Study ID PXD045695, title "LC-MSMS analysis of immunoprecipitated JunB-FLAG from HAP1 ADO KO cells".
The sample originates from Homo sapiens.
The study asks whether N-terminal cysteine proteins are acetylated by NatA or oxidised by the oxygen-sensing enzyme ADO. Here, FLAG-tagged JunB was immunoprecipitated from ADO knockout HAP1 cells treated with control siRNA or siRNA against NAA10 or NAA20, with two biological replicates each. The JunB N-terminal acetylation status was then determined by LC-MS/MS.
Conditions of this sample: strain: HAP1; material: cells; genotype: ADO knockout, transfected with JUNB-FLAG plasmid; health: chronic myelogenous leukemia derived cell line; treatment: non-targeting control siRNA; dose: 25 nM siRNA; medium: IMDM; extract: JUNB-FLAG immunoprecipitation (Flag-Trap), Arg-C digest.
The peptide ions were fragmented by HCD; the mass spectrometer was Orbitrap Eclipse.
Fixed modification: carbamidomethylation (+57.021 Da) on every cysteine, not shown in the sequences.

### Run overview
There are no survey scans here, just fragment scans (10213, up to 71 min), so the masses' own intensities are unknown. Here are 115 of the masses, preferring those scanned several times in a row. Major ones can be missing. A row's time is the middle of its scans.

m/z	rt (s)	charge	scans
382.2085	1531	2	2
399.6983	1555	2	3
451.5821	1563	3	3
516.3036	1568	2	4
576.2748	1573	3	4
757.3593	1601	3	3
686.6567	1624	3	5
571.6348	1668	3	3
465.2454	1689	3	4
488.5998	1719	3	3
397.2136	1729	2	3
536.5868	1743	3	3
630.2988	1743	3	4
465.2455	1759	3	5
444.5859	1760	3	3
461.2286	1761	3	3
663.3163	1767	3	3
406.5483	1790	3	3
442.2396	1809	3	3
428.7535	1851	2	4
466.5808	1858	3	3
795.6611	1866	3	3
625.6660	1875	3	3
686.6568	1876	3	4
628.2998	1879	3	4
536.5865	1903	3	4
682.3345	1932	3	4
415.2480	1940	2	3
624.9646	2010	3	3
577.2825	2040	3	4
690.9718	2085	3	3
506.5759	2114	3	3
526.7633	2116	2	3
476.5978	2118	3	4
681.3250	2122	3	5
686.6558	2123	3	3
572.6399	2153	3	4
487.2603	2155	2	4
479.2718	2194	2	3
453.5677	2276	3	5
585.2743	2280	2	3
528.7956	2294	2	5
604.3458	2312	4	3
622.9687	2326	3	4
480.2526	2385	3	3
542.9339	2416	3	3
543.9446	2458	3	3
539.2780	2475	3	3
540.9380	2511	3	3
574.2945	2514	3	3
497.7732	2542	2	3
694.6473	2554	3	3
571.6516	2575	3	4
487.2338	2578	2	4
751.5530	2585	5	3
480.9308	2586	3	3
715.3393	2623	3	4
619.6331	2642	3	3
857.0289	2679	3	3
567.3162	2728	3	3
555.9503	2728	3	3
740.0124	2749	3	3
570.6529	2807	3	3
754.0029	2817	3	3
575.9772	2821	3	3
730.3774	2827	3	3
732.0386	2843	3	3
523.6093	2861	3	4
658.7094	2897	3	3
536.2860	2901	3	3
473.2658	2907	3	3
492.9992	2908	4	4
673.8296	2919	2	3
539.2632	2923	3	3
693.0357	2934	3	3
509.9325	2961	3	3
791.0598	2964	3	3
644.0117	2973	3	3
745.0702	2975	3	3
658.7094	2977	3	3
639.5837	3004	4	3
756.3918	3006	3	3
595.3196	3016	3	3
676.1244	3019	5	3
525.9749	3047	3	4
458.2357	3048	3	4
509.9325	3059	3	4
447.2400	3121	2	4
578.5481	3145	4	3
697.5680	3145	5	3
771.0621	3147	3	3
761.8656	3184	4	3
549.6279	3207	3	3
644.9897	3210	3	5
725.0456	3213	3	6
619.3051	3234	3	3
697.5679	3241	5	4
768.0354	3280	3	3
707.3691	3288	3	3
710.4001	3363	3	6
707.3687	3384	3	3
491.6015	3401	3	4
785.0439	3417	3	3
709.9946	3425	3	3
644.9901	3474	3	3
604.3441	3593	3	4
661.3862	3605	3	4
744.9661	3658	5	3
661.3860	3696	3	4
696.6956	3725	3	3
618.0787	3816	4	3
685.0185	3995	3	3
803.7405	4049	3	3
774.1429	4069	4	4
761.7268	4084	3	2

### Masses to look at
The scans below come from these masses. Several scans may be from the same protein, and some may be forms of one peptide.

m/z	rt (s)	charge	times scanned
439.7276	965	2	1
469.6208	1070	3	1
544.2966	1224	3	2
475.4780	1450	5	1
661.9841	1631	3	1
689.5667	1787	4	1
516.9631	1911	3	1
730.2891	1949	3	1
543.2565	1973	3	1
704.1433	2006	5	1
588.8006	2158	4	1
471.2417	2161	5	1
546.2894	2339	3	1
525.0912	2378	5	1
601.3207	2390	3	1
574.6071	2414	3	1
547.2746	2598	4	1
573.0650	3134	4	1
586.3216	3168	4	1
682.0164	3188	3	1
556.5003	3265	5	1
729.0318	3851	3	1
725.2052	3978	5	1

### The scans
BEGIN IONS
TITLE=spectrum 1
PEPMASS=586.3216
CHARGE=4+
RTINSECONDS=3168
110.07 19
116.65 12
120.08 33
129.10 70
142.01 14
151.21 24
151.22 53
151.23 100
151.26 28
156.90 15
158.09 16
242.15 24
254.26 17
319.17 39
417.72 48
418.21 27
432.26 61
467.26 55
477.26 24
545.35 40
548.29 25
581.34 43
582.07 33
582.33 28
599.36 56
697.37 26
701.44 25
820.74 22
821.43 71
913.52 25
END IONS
Marked peaks:
| m/z | ion |
|---|---|
| 319.17 | y3 +GSR |
| 432.26 | y4 +L |
| 545.35 | y5 +I |
| 581.34 | y11(2+) |
| 477.26 | y13(3+) +MH |
| 821.43 | y15(2+) +PD |
| 701.44 | b6 |
| 913.52 | b8 +PD |
| 158.09 | y1-NH3 |
| 582.07 | p-NH3(4+) |
| 242.15 | int. LQ |
| 110.07 | imm H |
| 120.08 | imm F |
Top hit: KILQAFPDMHNSSISKILGSR [90%]

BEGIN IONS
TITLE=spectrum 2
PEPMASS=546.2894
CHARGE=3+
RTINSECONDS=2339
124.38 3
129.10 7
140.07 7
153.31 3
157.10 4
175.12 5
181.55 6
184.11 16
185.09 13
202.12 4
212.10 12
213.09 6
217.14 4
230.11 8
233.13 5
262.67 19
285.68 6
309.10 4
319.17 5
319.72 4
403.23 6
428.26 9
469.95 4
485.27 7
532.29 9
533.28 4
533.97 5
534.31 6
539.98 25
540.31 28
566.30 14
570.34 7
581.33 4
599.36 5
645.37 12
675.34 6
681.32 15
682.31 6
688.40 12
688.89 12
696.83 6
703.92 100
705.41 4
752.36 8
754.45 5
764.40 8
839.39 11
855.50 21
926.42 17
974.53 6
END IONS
Marked peaks:
| m/z | ion |
|---|---|
| 175.12 | y1 +R |
| 403.23 | y3 +VE |
| 202.12 | y3(2+) |
| 566.30 | y4 +Y |
| 681.32 | y5 +D |
| 752.36 | y6 +A |
| 839.39 | y7 +S |
| 926.42 | y8 +S |
| 485.27 | b4 |
| 581.33 | b5-NH3 |
Top hit: IEKNILSSADYVER [99%]

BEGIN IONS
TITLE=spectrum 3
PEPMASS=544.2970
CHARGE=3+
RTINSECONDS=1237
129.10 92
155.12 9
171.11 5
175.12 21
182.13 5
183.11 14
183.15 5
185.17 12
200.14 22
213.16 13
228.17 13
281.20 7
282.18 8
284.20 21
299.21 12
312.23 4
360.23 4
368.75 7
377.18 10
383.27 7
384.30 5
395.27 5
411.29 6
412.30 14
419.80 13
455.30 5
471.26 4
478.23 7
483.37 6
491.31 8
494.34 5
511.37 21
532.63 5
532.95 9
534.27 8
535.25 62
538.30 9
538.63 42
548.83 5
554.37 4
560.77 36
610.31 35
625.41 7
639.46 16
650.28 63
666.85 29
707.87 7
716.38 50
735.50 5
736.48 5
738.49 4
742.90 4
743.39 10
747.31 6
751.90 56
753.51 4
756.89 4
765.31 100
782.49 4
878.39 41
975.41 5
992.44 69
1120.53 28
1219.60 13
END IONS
Marked peaks: none
Top hit: unidentified

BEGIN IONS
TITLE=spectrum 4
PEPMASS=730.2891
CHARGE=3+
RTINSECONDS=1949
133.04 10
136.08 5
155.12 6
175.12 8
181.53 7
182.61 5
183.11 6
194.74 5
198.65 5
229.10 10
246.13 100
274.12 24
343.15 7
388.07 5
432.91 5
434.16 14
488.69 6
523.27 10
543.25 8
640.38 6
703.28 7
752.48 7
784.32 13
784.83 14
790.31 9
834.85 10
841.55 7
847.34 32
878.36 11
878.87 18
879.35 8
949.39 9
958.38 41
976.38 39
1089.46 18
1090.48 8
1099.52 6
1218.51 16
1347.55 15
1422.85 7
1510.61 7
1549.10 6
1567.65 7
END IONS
Marked peaks: none
Top hit: unassigned

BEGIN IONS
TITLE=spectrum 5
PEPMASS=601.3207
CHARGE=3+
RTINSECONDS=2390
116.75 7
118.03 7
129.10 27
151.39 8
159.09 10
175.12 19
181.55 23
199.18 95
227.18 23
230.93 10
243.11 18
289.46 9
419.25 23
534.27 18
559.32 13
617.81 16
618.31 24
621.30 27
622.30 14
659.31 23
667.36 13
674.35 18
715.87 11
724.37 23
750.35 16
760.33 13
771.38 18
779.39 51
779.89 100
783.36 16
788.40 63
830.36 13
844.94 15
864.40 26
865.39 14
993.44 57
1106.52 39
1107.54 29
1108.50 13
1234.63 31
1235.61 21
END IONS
Marked peaks:
| m/z | ion |
|---|---|
| 175.12 | y1 +R |
| 419.25 | y3 +MI |
| 534.27 | y4 +D |
| 621.30 | y5 +S |
| 750.35 | y6 +E |
| 864.40 | y7 +N |
| 993.44 | y8 +E |
| 1106.52 | y9 +I |
| 1234.63 | y10 +K |
| 617.81 | y10(2+) |
| 667.36 | y11(2+) +V |
| 724.37 | y12(2+) +N |
| 788.40 | y13(2+) +Q |
| 844.94 | y14(2+) +I |
| 227.18 | b2 +LI |
| 715.87 | y12-NH3(2+) |
| 779.39 | y13-H2O(2+) |
| 779.89 | y13-NH3(2+) |
| 199.18 | a2 |
| 243.11 | int. QN |
| 618.31 | y10(2+) isotope |
Top hit: LIQNVKIENESDMIR [99%]

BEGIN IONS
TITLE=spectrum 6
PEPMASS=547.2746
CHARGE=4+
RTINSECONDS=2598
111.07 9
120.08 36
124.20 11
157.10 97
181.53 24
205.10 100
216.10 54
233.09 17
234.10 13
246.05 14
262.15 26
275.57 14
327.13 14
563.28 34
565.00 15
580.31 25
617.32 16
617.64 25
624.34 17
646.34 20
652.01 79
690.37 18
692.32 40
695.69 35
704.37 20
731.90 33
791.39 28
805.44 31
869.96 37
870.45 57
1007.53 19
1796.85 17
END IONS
Marked peaks:
| m/z | ion |
|---|---|
| 262.15 | y2 +SR |
| 563.28 | y5 +TAE |
| 692.32 | y6 +E |
| 791.39 | y7 +V |
| 624.34 | y11(2+) |
| 731.90 | y13(2+) +SK |
| 805.44 | y14(2+) +F |
| 869.96 | y15(2+) +E |
| 580.31 | y15(3+) |
| 652.01 | y17(3+) +SQ |
| 695.69 | y18(3+) +M |
| 233.09 | b2 +TM |
| 205.10 | a2 |
| 216.10 | int. SQ |
| 120.08 | imm F |
| 870.45 | y15(2+) isotope |
Top hit: TMSQEFSKLQSKVETAESR [99%]

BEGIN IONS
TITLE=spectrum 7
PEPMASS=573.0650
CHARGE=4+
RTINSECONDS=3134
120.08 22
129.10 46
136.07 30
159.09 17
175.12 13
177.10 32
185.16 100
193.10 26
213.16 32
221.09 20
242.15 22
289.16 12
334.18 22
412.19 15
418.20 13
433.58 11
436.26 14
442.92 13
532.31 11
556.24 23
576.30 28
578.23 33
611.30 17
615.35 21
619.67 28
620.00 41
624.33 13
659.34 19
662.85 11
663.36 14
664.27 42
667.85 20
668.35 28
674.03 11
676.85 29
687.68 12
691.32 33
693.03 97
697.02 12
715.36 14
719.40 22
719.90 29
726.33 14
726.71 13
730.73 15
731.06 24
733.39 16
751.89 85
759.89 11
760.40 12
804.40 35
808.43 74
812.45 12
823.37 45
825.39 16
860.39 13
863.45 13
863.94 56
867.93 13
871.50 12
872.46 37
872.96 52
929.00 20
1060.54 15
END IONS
Marked peaks:
| m/z | ion |
|---|---|
| 175.12 | y1 +R |
| 418.20 | y4 +GGE |
| 578.23 | y5 +C |
| 691.32 | y6 +L |
| 804.40 | y7 +L |
| 659.34 | y12(2+) |
| 751.89 | y14(2+) +GQ |
| 808.43 | y15(2+) +L |
| 872.46 | y16(2+) +Q |
| 929.00 | y17(2+) +I |
| 619.67 | y17(3+) |
| 674.03 | y18(3+) +Y |
| 693.03 | y19(3+) +G |
| 730.73 | y20(3+) +L |
| 213.16 | b2 +VL |
| 615.35 | b11(2+) |
| 863.45 | y16-H2O(2+) |
| 863.94 | y16-NH3(2+) |
| 185.16 | a2 |
| 193.10 | int. GY-CO |
| 221.09 | int. GY |
| 242.15 | int. IQ |
| 334.18 | int. LGY |
| 136.07 | imm Y |
| 620.00 | y17(3+) isotope |
| 731.06 | y20(3+) isotope |
| 872.96 | y16(2+) isotope |
Top hit: VLGYIQLGQKEGAKLLCGGER [99%]

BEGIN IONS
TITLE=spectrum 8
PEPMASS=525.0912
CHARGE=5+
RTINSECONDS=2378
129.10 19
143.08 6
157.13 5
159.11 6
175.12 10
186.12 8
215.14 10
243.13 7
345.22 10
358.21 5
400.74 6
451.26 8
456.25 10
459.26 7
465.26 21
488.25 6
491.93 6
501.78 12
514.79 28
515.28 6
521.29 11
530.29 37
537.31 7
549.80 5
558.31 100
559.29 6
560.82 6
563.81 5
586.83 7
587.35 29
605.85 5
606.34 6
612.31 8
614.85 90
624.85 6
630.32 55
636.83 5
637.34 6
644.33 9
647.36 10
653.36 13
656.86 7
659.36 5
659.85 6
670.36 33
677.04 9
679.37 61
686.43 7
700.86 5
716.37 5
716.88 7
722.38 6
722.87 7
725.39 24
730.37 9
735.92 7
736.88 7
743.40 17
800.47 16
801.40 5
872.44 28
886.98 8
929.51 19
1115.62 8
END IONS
Marked peaks:
| m/z | ion |
|---|---|
| 175.12 | y1 +R |
| 345.22 | y3 +GL |
| 587.35 | y5 +EL |
| 451.26 | y8(2+) +GEK |
| 501.78 | y9(2+) +T |
| 530.29 | y10(2+) +G |
| 586.83 | y11(2+) +I |
| 560.82 | b9(2+) |
| 624.85 | b10(2+) +Q |
| 725.39 | b12(2+) +SN |
| 521.29 | y10-H2O(2+) |
| 659.36 | b11-H2O(2+) |
| 659.85 | b11-NH3(2+) |
| 716.37 | b12-H2O(2+) |
| 716.88 | b12-NH3(2+) |
Top hit: KLEEKEHLLQSNIGTGEKELGLR [90%]
Further peaks fit a co-eluting peptide: AAGKSGSALELSVENVKNGIR, 4+, precursor 525.79. Ions: b2 143.08, y4 459.26, b8 630.32, y6 686.43, b9 743.40, y7 800.47, b10 872.44, y8 929.51, y10 1115.62

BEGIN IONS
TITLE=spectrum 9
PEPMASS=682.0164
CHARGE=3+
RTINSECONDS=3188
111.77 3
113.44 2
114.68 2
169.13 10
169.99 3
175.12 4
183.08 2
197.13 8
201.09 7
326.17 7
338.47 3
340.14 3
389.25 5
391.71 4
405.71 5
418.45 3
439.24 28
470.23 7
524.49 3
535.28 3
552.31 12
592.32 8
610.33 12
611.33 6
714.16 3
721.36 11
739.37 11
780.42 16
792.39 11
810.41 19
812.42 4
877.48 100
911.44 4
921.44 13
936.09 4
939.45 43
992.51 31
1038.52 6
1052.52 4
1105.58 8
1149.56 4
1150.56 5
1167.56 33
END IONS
Marked peaks:
| m/z | ion |
|---|---|
| 175.12 | y1 +R |
| 389.25 | y3 +TL |
| 552.31 | y4 +Y |
| 780.42 | y6 +VE |
| 877.48 | y7 +P |
| 439.24 | y7(2+) |
| 992.51 | y8 +D |
| 1105.58 | y9 +L |
| 610.33 | b6 |
| 739.37 | b7 +E |
| 810.41 | b8 +A |
| 405.71 | b8(2+) |
| 939.45 | b9 +E |
| 470.23 | b9(2+) |
| 1167.56 | b11 +LD |
| 535.28 | y4-NH3 |
| 592.32 | b6-H2O |
| 721.36 | b7-H2O |
| 792.39 | b8-H2O |
| 921.44 | b9-H2O |
| 1149.56 | b11-H2O |
| 169.13 | int. PV-CO |
| 183.08 | int. EA-H2O |
| 197.13 | int. PV |
| 201.09 | int. EA |
| 326.17 | int. LDP |
| 1150.56 | b11-H2O isotope |
Top hit: EPRGAVEAELDPVEYTLR [99%]

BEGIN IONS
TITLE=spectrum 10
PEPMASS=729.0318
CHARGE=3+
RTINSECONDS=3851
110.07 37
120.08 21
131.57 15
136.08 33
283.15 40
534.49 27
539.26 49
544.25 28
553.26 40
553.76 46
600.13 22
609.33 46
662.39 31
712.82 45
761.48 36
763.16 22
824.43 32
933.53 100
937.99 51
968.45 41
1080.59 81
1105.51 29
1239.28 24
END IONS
Marked peaks:
| m/z | ion |
|---|---|
| 662.39 | y5 |
| 761.48 | y6 +V |
| 933.53 | y8 +GD |
| 1080.59 | y9 +F |
| 609.33 | y10(2+) +H |
| 937.99 | y16(2+) |
| 539.26 | b4 |
| 968.45 | b8 |
| 1105.51 | b9 +H |
| 553.26 | b9(2+) |
| 712.82 | b12(2+) +FGD |
| 544.25 | b9-H2O(2+) |
| 283.15 | a2 |
| 110.07 | imm H |
| 120.08 | imm F |
| 136.08 | imm Y |
| 553.76 | b9(2+) isotope |
Top hit: YFIDRDGTHFGDVLNFLR [90%]

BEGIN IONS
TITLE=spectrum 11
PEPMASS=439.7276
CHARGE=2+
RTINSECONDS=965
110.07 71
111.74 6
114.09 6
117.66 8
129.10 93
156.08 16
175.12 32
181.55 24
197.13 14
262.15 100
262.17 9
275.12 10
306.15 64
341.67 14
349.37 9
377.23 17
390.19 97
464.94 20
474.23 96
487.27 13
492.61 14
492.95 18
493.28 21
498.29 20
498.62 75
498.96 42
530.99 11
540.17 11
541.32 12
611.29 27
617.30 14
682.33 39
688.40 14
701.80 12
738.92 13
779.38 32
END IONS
Marked peaks:
| m/z | ion |
|---|---|
| 175.12 | y1 +R |
| 262.15 | y2 +S |
| 474.23 | y4 +PD |
| 611.29 | y5 +H |
| 306.15 | y5(2+) |
| 682.33 | y6 +A |
| 341.67 | y6(2+) |
| 779.38 | y7 +P |
| 390.19 | y7(2+) |
| 197.13 | b2 +VP |
| 617.30 | b6 |
| 110.07 | imm H |
Top hit: VPAHPDSR [99%]

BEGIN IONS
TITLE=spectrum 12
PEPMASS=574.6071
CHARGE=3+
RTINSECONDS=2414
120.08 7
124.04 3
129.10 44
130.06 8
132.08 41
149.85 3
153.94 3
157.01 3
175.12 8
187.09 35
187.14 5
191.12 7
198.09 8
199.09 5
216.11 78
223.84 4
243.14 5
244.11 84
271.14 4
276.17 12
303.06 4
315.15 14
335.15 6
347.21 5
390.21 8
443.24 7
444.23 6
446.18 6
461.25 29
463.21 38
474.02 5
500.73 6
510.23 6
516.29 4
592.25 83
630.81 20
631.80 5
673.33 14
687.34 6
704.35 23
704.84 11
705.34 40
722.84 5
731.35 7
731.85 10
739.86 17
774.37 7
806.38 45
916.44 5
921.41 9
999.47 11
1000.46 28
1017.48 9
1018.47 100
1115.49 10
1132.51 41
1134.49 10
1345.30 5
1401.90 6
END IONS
Marked peaks:
| m/z | ion |
|---|---|
| 175.12 | y1 +R |
| 335.15 | y2 +C |
| 463.21 | y3 +Q |
| 592.25 | y4 +E |
| 705.34 | y5 +I |
| 806.38 | y6 +T |
| 921.41 | y7 +D |
| 1018.47 | y8 +P |
| 1132.51 | y9 +N |
| 630.81 | y10(2+) +K |
| 739.86 | y12(2+) +AF |
| 244.11 | b2 +GW |
| 315.15 | b3 +A |
| 704.35 | b6 +FKN |
| 916.44 | b8 +PD |
| 1017.48 | b9 +T |
| 446.18 | y3-NH3 |
| 1115.49 | y9-NH3 |
| 731.35 | y12-NH3(2+) |
| 999.47 | b9-H2O |
| 1000.46 | b9-NH3 |
| 500.73 | b9-NH3(2+) |
| 216.11 | a2 |
| 276.17 | int. FK |
| 347.21 | int. AFK |
| 390.21 | int. FKN |
| 461.25 | int. AFKN |
| 120.08 | imm F |
| 731.85 | y12-NH3(2+) isotope |
Top hit: GWAFKNPDTIEQCR [99%]

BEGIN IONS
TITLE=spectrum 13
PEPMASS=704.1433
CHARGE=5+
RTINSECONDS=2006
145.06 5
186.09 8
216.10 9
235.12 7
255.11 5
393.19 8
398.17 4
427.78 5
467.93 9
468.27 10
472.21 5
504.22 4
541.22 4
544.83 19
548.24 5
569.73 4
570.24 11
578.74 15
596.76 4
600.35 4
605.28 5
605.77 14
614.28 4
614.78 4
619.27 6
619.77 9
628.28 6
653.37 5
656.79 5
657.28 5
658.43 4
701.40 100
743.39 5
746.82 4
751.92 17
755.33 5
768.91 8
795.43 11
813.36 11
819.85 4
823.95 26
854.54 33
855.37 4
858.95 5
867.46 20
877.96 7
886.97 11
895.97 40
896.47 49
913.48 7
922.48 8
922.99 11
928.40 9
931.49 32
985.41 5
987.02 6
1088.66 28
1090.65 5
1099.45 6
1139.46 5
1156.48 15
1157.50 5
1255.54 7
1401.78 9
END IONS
Marked peaks:
| m/z | ion |
|---|---|
| 854.54 | y7 |
| 427.78 | y7(2+) |
| 1088.66 | y9 +PH |
| 544.83 | y9(2+) |
| 1401.78 | y12 +PSE |
| 701.40 | y12(2+) |
| 467.93 | y12(3+) |
| 751.92 | y13(2+) +T |
| 795.43 | y14(2+) +S |
| 823.95 | y15(2+) +G |
| 867.46 | y16(2+) +S |
| 895.97 | y17(2+) +G |
| 931.49 | y18(2+) +A |
| 145.06 | b2 +GS |
| 813.36 | b9 |
| 928.40 | b10 +D |
| 985.41 | b11 +G |
| 1099.45 | b12 +N |
| 1156.48 | b13 +G |
| 578.74 | b13(2+) |
| 1255.54 | b14 +V |
| 628.28 | b14(2+) |
| 656.79 | b15(2+) +G |
| 600.35 | y10-H2O(2+) |
| 858.95 | y16-NH3(2+) |
| 886.97 | y17-H2O(2+) |
| 922.48 | y18-H2O(2+) |
| 541.22 | b12-H2O(2+) |
| 1139.46 | b13-NH3 |
| 569.73 | b13-H2O(2+) |
| 619.27 | b14-H2O(2+) |
| 755.33 | b17-H2O(2+) |
| 819.85 | b18-NH3(2+) |
| 855.37 | b19-NH3(2+) |
| 186.09 | int. GQ |
| 216.10 | int. QS |
| 235.12 | int. PH |
| 548.24 | int. PSEPH |
| 468.27 | y12(3+) isotope |
| 657.28 | b15(2+) isotope |
| 896.47 | y17(2+) isotope |
| 922.99 | y18-H2O(2+) isotope |
Top hit: GSGFGHNGVDGNGVGQSQAGSGSTPSEPHPVLEKLR [99%]

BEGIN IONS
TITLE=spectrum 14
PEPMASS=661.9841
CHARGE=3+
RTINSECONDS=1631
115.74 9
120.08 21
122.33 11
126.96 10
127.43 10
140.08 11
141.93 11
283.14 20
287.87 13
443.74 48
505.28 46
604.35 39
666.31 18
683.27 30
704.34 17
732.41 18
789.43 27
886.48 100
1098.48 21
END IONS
Marked peaks:
| m/z | ion |
|---|---|
| 505.28 | y5 |
| 604.35 | y6 +V |
| 732.41 | y7 +Q |
| 789.43 | y8 +G |
| 886.48 | y9 +P |
| 443.74 | y9(2+) |
| 704.34 | b6 |
| 1098.48 | b9 +SCF |
| 283.14 | int. PGQ |
| 120.08 | imm F |
Top hit: SQTVKCSCFPGQVAGTTR [90%]

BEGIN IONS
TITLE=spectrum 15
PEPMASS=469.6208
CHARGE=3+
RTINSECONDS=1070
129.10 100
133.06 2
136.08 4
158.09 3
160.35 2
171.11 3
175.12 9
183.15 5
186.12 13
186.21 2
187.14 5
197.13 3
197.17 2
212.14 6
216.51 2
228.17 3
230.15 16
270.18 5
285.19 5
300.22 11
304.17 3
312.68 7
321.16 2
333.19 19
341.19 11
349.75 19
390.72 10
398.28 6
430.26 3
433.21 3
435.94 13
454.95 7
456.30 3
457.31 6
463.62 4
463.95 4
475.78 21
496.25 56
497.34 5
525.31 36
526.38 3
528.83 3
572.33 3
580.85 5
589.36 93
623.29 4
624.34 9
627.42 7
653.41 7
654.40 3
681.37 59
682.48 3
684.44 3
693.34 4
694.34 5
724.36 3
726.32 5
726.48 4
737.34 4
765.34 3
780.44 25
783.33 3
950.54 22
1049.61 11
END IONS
Marked peaks:
| m/z | ion |
|---|---|
| 175.12 | y1 +R |
| 333.19 | y3 +GT |
| 496.25 | y4 +Y |
| 624.34 | y5 +K |
| 312.68 | y5(2+) |
| 681.37 | y6 +G |
| 341.19 | y6(2+) |
| 780.44 | y7 +V |
| 390.72 | y7(2+) |
| 950.54 | y9 +GI |
| 475.78 | y9(2+) |
| 1049.61 | y10 +V |
| 525.31 | y10(2+) |
| 589.36 | y11(2+) +K |
| 653.41 | y12(2+) +K |
| 435.94 | y12(3+) |
| 230.15 | b2 +TK |
| 457.31 | b4 +KV |
| 627.42 | b6 +GI |
| 456.30 | b9(2+) +VGK |
| 158.09 | y1-NH3 |
| 304.17 | y5-NH3(2+) |
| 580.85 | y11-NH3(2+) |
| 212.14 | b2-H2O |
| 171.11 | b3-NH3(2+) |
| 528.83 | b10-H2O(2+) |
| 463.62 | p-H2O(3+) |
| 186.12 | int. GK |
| 228.17 | int. KV |
| 270.18 | int. VGI |
| 285.19 | int. KVG |
| 398.28 | int. KVGI |
| 136.08 | imm Y |
| 463.95 | p-H2O(3+) isotope |
Top hit: TKKVGIVGKYGTR [99%]

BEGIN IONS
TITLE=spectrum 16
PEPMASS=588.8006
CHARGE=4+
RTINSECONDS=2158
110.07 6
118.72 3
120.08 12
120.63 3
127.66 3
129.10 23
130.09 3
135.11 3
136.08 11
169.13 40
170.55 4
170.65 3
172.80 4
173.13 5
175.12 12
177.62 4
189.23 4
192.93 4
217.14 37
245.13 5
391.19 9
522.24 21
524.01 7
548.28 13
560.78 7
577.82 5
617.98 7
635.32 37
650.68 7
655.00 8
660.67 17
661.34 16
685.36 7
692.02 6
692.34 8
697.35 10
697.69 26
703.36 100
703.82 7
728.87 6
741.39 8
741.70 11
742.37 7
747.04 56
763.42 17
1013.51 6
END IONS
Marked peaks:
| m/z | ion |
|---|---|
| 175.12 | y1 +R |
| 391.19 | y3 +SE |
| 522.24 | y4 +M |
| 635.32 | y5 +L |
| 763.42 | y6 +K |
| 548.28 | y9(2+) +ANF |
| 617.98 | y15(3+) |
| 660.67 | y16(3+) +Q |
| 703.36 | y17(3+) +Q |
| 747.04 | y18(3+) +M |
| 245.13 | b2 +LM |
| 217.14 | a2 |
| 120.08 | imm F |
Top hit: LMQQLREKDDANFKLMSER [99%]

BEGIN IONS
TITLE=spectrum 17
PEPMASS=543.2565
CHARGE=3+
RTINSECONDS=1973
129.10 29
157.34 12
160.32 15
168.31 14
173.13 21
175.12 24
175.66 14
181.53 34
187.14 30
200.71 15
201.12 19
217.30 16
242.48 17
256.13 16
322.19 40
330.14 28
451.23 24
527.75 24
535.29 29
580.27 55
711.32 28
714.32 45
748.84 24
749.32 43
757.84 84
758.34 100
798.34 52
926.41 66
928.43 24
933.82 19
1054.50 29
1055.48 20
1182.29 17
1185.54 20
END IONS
Marked peaks:
| m/z | ion |
|---|---|
| 175.12 | y1 +R |
| 322.19 | y2 +F |
| 451.23 | y3 +E |
| 580.27 | y4 +E |
| 711.32 | y5 +M |
| 798.34 | y6 +S |
| 926.41 | y7 +Q |
| 1054.50 | y8 +K |
| 527.75 | y8(2+) |
| 1185.54 | y9 +M |
| 714.32 | y11(2+) +NQ |
| 757.84 | y12(2+) +S |
| 201.12 | b2 +IS |
| 748.84 | y12-H2O(2+) |
| 749.32 | y12-NH3(2+) |
| 173.13 | a2 |
| 330.14 | int. SNQ |
| 758.34 | y12(2+) isotope |
Top hit: ISNQMKQSMEEFR [99%]

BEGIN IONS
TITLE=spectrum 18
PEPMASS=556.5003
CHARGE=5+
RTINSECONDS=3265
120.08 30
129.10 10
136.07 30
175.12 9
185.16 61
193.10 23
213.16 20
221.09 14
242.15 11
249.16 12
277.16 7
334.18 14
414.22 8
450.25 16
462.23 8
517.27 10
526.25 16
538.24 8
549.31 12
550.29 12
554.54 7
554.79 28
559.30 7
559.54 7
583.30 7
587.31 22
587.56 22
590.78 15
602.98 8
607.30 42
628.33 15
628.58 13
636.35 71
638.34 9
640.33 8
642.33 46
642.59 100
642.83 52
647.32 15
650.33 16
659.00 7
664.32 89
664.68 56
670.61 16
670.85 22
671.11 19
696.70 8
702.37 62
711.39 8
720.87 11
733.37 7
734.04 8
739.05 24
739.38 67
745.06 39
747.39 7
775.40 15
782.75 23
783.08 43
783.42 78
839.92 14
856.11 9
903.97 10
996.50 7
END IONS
Compared with scan 7, the neutral mass is about 489.23 Da heavier. Recurring here: scan 7's b2 and y1. Moved by the same mass, divided by the ion's charge: that scan's y12(2+) to 903.97 (y16(2+) here), y14(2+) to 996.50 (y18(2+) here), y17(3+) to 782.75 (y21(3+) here), y19(3+) to 856.11 (y23(3+) here).
Marked peaks:
| m/z | ion |
|---|---|
| 175.12 | y1 +R |
| 590.78 | y10(2+) |
| 647.32 | y11(2+) +L |
| 775.40 | y14(2+) +GAK |
| 517.27 | y14(3+) |
| 839.92 | y15(2+) +E |
| 903.97 | y16(2+) +K |
| 602.98 | y16(3+) |
| 996.50 | y18(2+) +GQ |
| 664.68 | y18(3+) |
| 702.37 | y19(3+) +L |
| 745.06 | y20(3+) +Q |
| 782.75 | y21(3+) +I |
| 856.11 | y23(3+) +GY |
| 213.16 | b2 +VL |
| 185.16 | a2 |
| 334.18 | int. LGY |
| 462.23 | int. GYIQ |
| 120.08 | imm F |
| 136.07 | imm Y |
| 783.08 | y21(3+) isotope |
Top hit: VLGYIQLGQKEGAKLLCGGERFGER [90%]
Further peaks fit a co-eluting peptide: YLHLAREDTNNLFSVQFR, 4+, precursor 556.54. Ions: b2 277.16, b3 414.22, y3 450.25, y4 549.31, y5 636.35, y6 783.42

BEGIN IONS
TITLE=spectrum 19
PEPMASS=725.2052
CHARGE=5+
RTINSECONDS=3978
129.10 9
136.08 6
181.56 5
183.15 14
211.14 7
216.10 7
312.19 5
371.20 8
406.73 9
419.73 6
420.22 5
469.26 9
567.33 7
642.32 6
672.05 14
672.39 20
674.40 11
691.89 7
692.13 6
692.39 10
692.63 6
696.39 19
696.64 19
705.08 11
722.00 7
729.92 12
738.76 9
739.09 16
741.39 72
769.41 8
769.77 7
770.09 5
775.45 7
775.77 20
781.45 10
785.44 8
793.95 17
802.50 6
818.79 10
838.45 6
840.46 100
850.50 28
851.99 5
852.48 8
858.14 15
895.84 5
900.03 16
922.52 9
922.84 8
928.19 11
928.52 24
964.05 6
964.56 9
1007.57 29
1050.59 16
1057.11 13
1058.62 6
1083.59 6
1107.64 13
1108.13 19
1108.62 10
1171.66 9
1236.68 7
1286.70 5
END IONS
Marked peaks:
| m/z | ion |
|---|---|
| 674.40 | y5 |
| 802.50 | y6 +K |
| 729.92 | y12(2+) |
| 793.95 | y13(2+) +Q |
| 850.50 | y14(2+) +L |
| 567.33 | y14(3+) |
| 900.03 | y15(2+) +V |
| 964.05 | y16(2+) +Q |
| 1007.57 | y17(2+) +S |
| 672.05 | y17(3+) |
| 1057.11 | y18(2+) +V |
| 705.08 | y18(3+) |
| 1107.64 | y19(2+) +T |
| 738.76 | y19(3+) |
| 1171.66 | y20(2+) +Q |
| 781.45 | y20(3+) |
| 1286.70 | y22(2+) +TE |
| 858.14 | y22(3+) |
| 895.84 | y23(3+) +L |
| 928.19 | y24(3+) +P |
| 741.39 | b7 |
| 371.20 | b7(2+) |
| 840.46 | b8 +V |
| 469.26 | b9(2+) +P |
| 1050.59 | b10 +L |
| 785.44 | y13-NH3(2+) |
| 183.15 | int. PL-CO |
| 211.14 | int. PL |
| 216.10 | int. SQ |
| 312.19 | int. PLT |
| 672.39 | y17(3+) isotope |
| 739.09 | y19(3+) isotope |
| 928.52 | y24(3+) isotope |
| 964.56 | y16(2+) isotope |
| 1108.13 | y19(2+) isotope |
Top hit: VALRGEDVPLTEQTVSQVLQSAKEQIKWSLLR [90%]

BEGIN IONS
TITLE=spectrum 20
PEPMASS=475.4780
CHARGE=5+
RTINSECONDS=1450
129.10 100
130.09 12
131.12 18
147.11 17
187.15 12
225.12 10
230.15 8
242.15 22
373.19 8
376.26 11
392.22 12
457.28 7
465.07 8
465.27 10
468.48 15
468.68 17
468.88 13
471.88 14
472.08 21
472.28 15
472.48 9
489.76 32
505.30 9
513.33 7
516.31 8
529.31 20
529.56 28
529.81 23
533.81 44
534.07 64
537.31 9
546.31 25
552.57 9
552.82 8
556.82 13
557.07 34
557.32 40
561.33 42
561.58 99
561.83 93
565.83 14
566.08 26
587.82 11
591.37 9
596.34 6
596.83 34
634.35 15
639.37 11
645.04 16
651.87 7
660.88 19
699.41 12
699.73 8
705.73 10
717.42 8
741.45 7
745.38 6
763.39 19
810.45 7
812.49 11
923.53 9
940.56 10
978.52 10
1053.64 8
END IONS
Marked peaks: none
Top hit: unassigned

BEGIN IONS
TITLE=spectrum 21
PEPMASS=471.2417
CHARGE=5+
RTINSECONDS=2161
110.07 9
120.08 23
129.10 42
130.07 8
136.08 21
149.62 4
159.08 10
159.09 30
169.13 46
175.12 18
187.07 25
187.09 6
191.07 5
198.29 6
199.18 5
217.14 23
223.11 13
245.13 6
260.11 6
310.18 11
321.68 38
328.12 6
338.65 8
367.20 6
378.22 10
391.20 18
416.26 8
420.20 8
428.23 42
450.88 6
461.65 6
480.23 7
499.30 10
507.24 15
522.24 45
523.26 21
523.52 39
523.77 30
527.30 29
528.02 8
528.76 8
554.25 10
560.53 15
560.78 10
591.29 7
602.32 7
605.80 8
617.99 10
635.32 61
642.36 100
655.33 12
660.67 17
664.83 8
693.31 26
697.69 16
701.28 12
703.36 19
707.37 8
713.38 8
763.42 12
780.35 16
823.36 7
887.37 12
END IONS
The same neutral mass as scan 16, at another charge and at about the same time. Recurring here: that scan's y1, y3, y4, y5, y6, y15(3+), y16(3+) and y17(3+).
Marked peaks:
| m/z | ion |
|---|---|
| 175.12 | y1 +R |
| 391.20 | y3 +SE |
| 522.24 | y4 +M |
| 635.32 | y5 +L |
| 763.42 | y6 +K |
| 605.80 | y10(2+) |
| 617.99 | y15(3+) |
| 660.67 | y16(3+) +Q |
| 703.36 | y17(3+) +Q |
| 245.13 | b2 +LM |
| 664.83 | b11(2+) |
| 217.14 | a2 |
| 527.30 | int. QLRE |
| 120.08 | imm F |
Top hit: LMQQLREKDDANFKLMSER [99%]

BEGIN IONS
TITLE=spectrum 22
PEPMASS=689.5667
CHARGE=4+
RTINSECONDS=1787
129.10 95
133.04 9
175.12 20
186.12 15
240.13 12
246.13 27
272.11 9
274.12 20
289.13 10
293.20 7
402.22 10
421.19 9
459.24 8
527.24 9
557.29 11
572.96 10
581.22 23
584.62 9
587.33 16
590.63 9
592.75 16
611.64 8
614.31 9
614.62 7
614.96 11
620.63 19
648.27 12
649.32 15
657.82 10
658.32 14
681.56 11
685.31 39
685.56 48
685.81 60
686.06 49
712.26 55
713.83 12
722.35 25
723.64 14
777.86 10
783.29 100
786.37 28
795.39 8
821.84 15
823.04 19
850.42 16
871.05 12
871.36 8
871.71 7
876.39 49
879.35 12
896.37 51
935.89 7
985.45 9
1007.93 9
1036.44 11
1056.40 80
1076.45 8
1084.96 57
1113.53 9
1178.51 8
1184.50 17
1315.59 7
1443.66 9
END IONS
Marked peaks:
| m/z | ion |
|---|---|
| 175.12 | y1 +R |
| 421.19 | y3 +MD |
| 581.22 | y4 +C |
| 712.26 | y5 +M |
| 783.29 | y6 +A |
| 896.37 | y7 +I |
| 1056.40 | y8 +C |
| 1184.50 | y9 +K |
| 592.75 | y9(2+) |
| 821.84 | y13(2+) |
| 879.35 | y14(2+) +D |
| 935.89 | y15(2+) +L |
| 1007.93 | y17(2+) +GS |
| 1036.44 | y18(2+) +G |
| 1084.96 | y19(2+) +P |
| 723.64 | y19(3+) |
| 823.04 | y22(3+) +IGK |
| 876.39 | y23(3+) +C |
| 289.13 | b2 +KC |
| 402.22 | b3 +I |
| 459.24 | b4 +G |
| 587.33 | b5 +K |
| 557.29 | b11(2+) |
| 614.31 | b12(2+) +N |
| 657.82 | b13(2+) +S |
| 722.35 | b14(2+) +E |
| 786.37 | b15(2+) +Q |
| 850.42 | b16(2+) +K |
| 620.63 | b17(3+) +C |
| 658.32 | b18(3+) +I |
| 648.27 | y10-NH3(2+) |
| 1076.45 | y19-NH3(2+) |
| 272.11 | b2-NH3 |
| 713.83 | b14-NH3(2+) |
| 777.86 | b15-NH3(2+) |
| 685.31 | p-NH3(4+) |
| 186.12 | int. GK |
| 246.13 | int. CI-CO |
| 274.12 | int. CI |
| 527.24 | int. PGGSLD |
| 133.04 | imm C(cam) |
| 685.56 | p-NH3(4+) isotope |
| 685.81 | p-NH3(4+) 2nd isotope |
| 686.06 | p-NH3(4+) 3rd isotope |
Top hit: KCIGKPGGSLDNSEQKCIAMCMDR [99%]

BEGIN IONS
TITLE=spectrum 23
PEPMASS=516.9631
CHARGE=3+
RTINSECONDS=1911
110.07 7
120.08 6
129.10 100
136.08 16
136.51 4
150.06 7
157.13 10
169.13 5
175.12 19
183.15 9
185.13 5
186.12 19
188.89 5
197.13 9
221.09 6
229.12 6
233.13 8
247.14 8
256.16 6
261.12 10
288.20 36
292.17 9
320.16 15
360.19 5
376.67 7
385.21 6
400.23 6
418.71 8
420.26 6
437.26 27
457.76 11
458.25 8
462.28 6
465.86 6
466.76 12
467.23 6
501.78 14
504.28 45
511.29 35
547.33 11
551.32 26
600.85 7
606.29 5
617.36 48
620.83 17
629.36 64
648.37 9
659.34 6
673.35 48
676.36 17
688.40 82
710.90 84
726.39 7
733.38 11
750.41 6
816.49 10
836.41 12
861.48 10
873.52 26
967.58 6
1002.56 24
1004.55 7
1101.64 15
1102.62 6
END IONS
Marked peaks:
| m/z | ion |
|---|---|
| 175.12 | y1 +R |
| 288.20 | y2 +L |
| 504.28 | y4 +SE |
| 617.36 | y5 +L |
| 688.40 | y6 +A |
| 816.49 | y7 +K |
| 873.52 | y8 +G |
| 437.26 | y8(2+) |
| 1002.56 | y9 +E |
| 501.78 | y9(2+) |
| 1101.64 | y10 +V |
| 551.32 | y10(2+) |
| 600.85 | y11(2+) +V |
| 629.36 | y12(2+) +G |
| 710.90 | y13(2+) +Y |
| 292.17 | b2 +KY |
| 547.33 | b5 +GVV |
| 676.36 | b6 +E |
| 733.38 | b7 +G |
| 861.48 | b8 +K |
| 466.76 | b9(2+) +A |
| 659.34 | b6-NH3 |
| 457.76 | b9-H2O(2+) |
| 458.25 | b9-NH3(2+) |
| 648.37 | a6 |
| 511.29 | p-NH3(3+) |
| 157.13 | int. AL-CO |
| 185.13 | int. AL |
| 186.12 | int. GK |
| 221.09 | int. YG |
| 229.12 | int. VE |
| 256.16 | int. GVV |
| 320.16 | int. YGV |
| 385.21 | int. GVVE |
| 136.08 | imm Y |
Top hit: KYGVVEGKALSELR [99%]

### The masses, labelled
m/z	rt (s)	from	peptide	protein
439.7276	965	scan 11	VPAHPDSR	CIAO1
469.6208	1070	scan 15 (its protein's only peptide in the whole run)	TKKVGIVGKYGTR	RPL37A (rests on one peptide)
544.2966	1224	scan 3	unknown	-
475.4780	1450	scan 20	unknown	-
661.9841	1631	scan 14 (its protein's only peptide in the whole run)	SQTVKCSCFPGQVAGTTR	TAFA2 (or a close relative) (rests on one peptide)
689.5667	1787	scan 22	KCIGKPGGSLDNSEQKCIAMCMDR	TIMM13
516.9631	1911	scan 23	KYGVVEGKALSELR	TIGAR
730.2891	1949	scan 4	unknown	-
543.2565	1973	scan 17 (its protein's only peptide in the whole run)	ISNQMKQSMEEFR	INTS7 (rests on one peptide)
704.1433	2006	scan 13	GSGFGHNGVDGNGVGQSQAGSGSTPSEPHPVLEKLR	YTHDF2
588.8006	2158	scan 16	LMQQLREKDDANFKLMSER	RNF20
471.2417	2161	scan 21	LMQQLREKDDANFKLMSER	RNF20
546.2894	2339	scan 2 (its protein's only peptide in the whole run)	IEKNILSSADYVER	STX4 (rests on one peptide)
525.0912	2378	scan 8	KLEEKEHLLQSNIGTGEKELGLR	RNF20
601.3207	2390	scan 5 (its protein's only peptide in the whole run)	LIQNVKIENESDMIR	STXBP3 (rests on one peptide)
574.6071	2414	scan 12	GWAFKNPDTIEQCR	ERGIC3
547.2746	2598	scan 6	TMSQEFSKLQSKVETAESR	RNF20
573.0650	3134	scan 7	VLGYIQLGQKEGAKLLCGGER	ALDH1B1
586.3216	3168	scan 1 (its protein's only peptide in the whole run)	KILQAFPDMHNSSISKILGSR	SOX13 (rests on one peptide)
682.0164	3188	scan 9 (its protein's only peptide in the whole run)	EPRGAVEAELDPVEYTLR	POP7 (rests on one peptide)
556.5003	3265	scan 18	VLGYIQLGQKEGAKLLCGGERFGER	ALDH1B1
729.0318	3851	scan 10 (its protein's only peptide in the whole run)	YFIDRDGTHFGDVLNFLR	KCTD7 (rests on one peptide)
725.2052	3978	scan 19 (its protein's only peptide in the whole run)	VALRGEDVPLTEQTVSQVLQSAKEQIKWSLLR	COPZ1 (rests on one peptide)

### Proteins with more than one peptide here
- Scans 6, 8, 16 and 21: 3 peptides of E3 ubiquitin-protein ligase BRE1A (RNF20, Q5VTR2). These scans cover residues 245-263, 749-767 and 804-826 of its 975 residues.
- Scans 7 and 18: 2 peptides of Aldehyde dehydrogenase X, mitochondrial (ALDH1B1, P30837). These scans cover residues 370-394 of its 517 residues.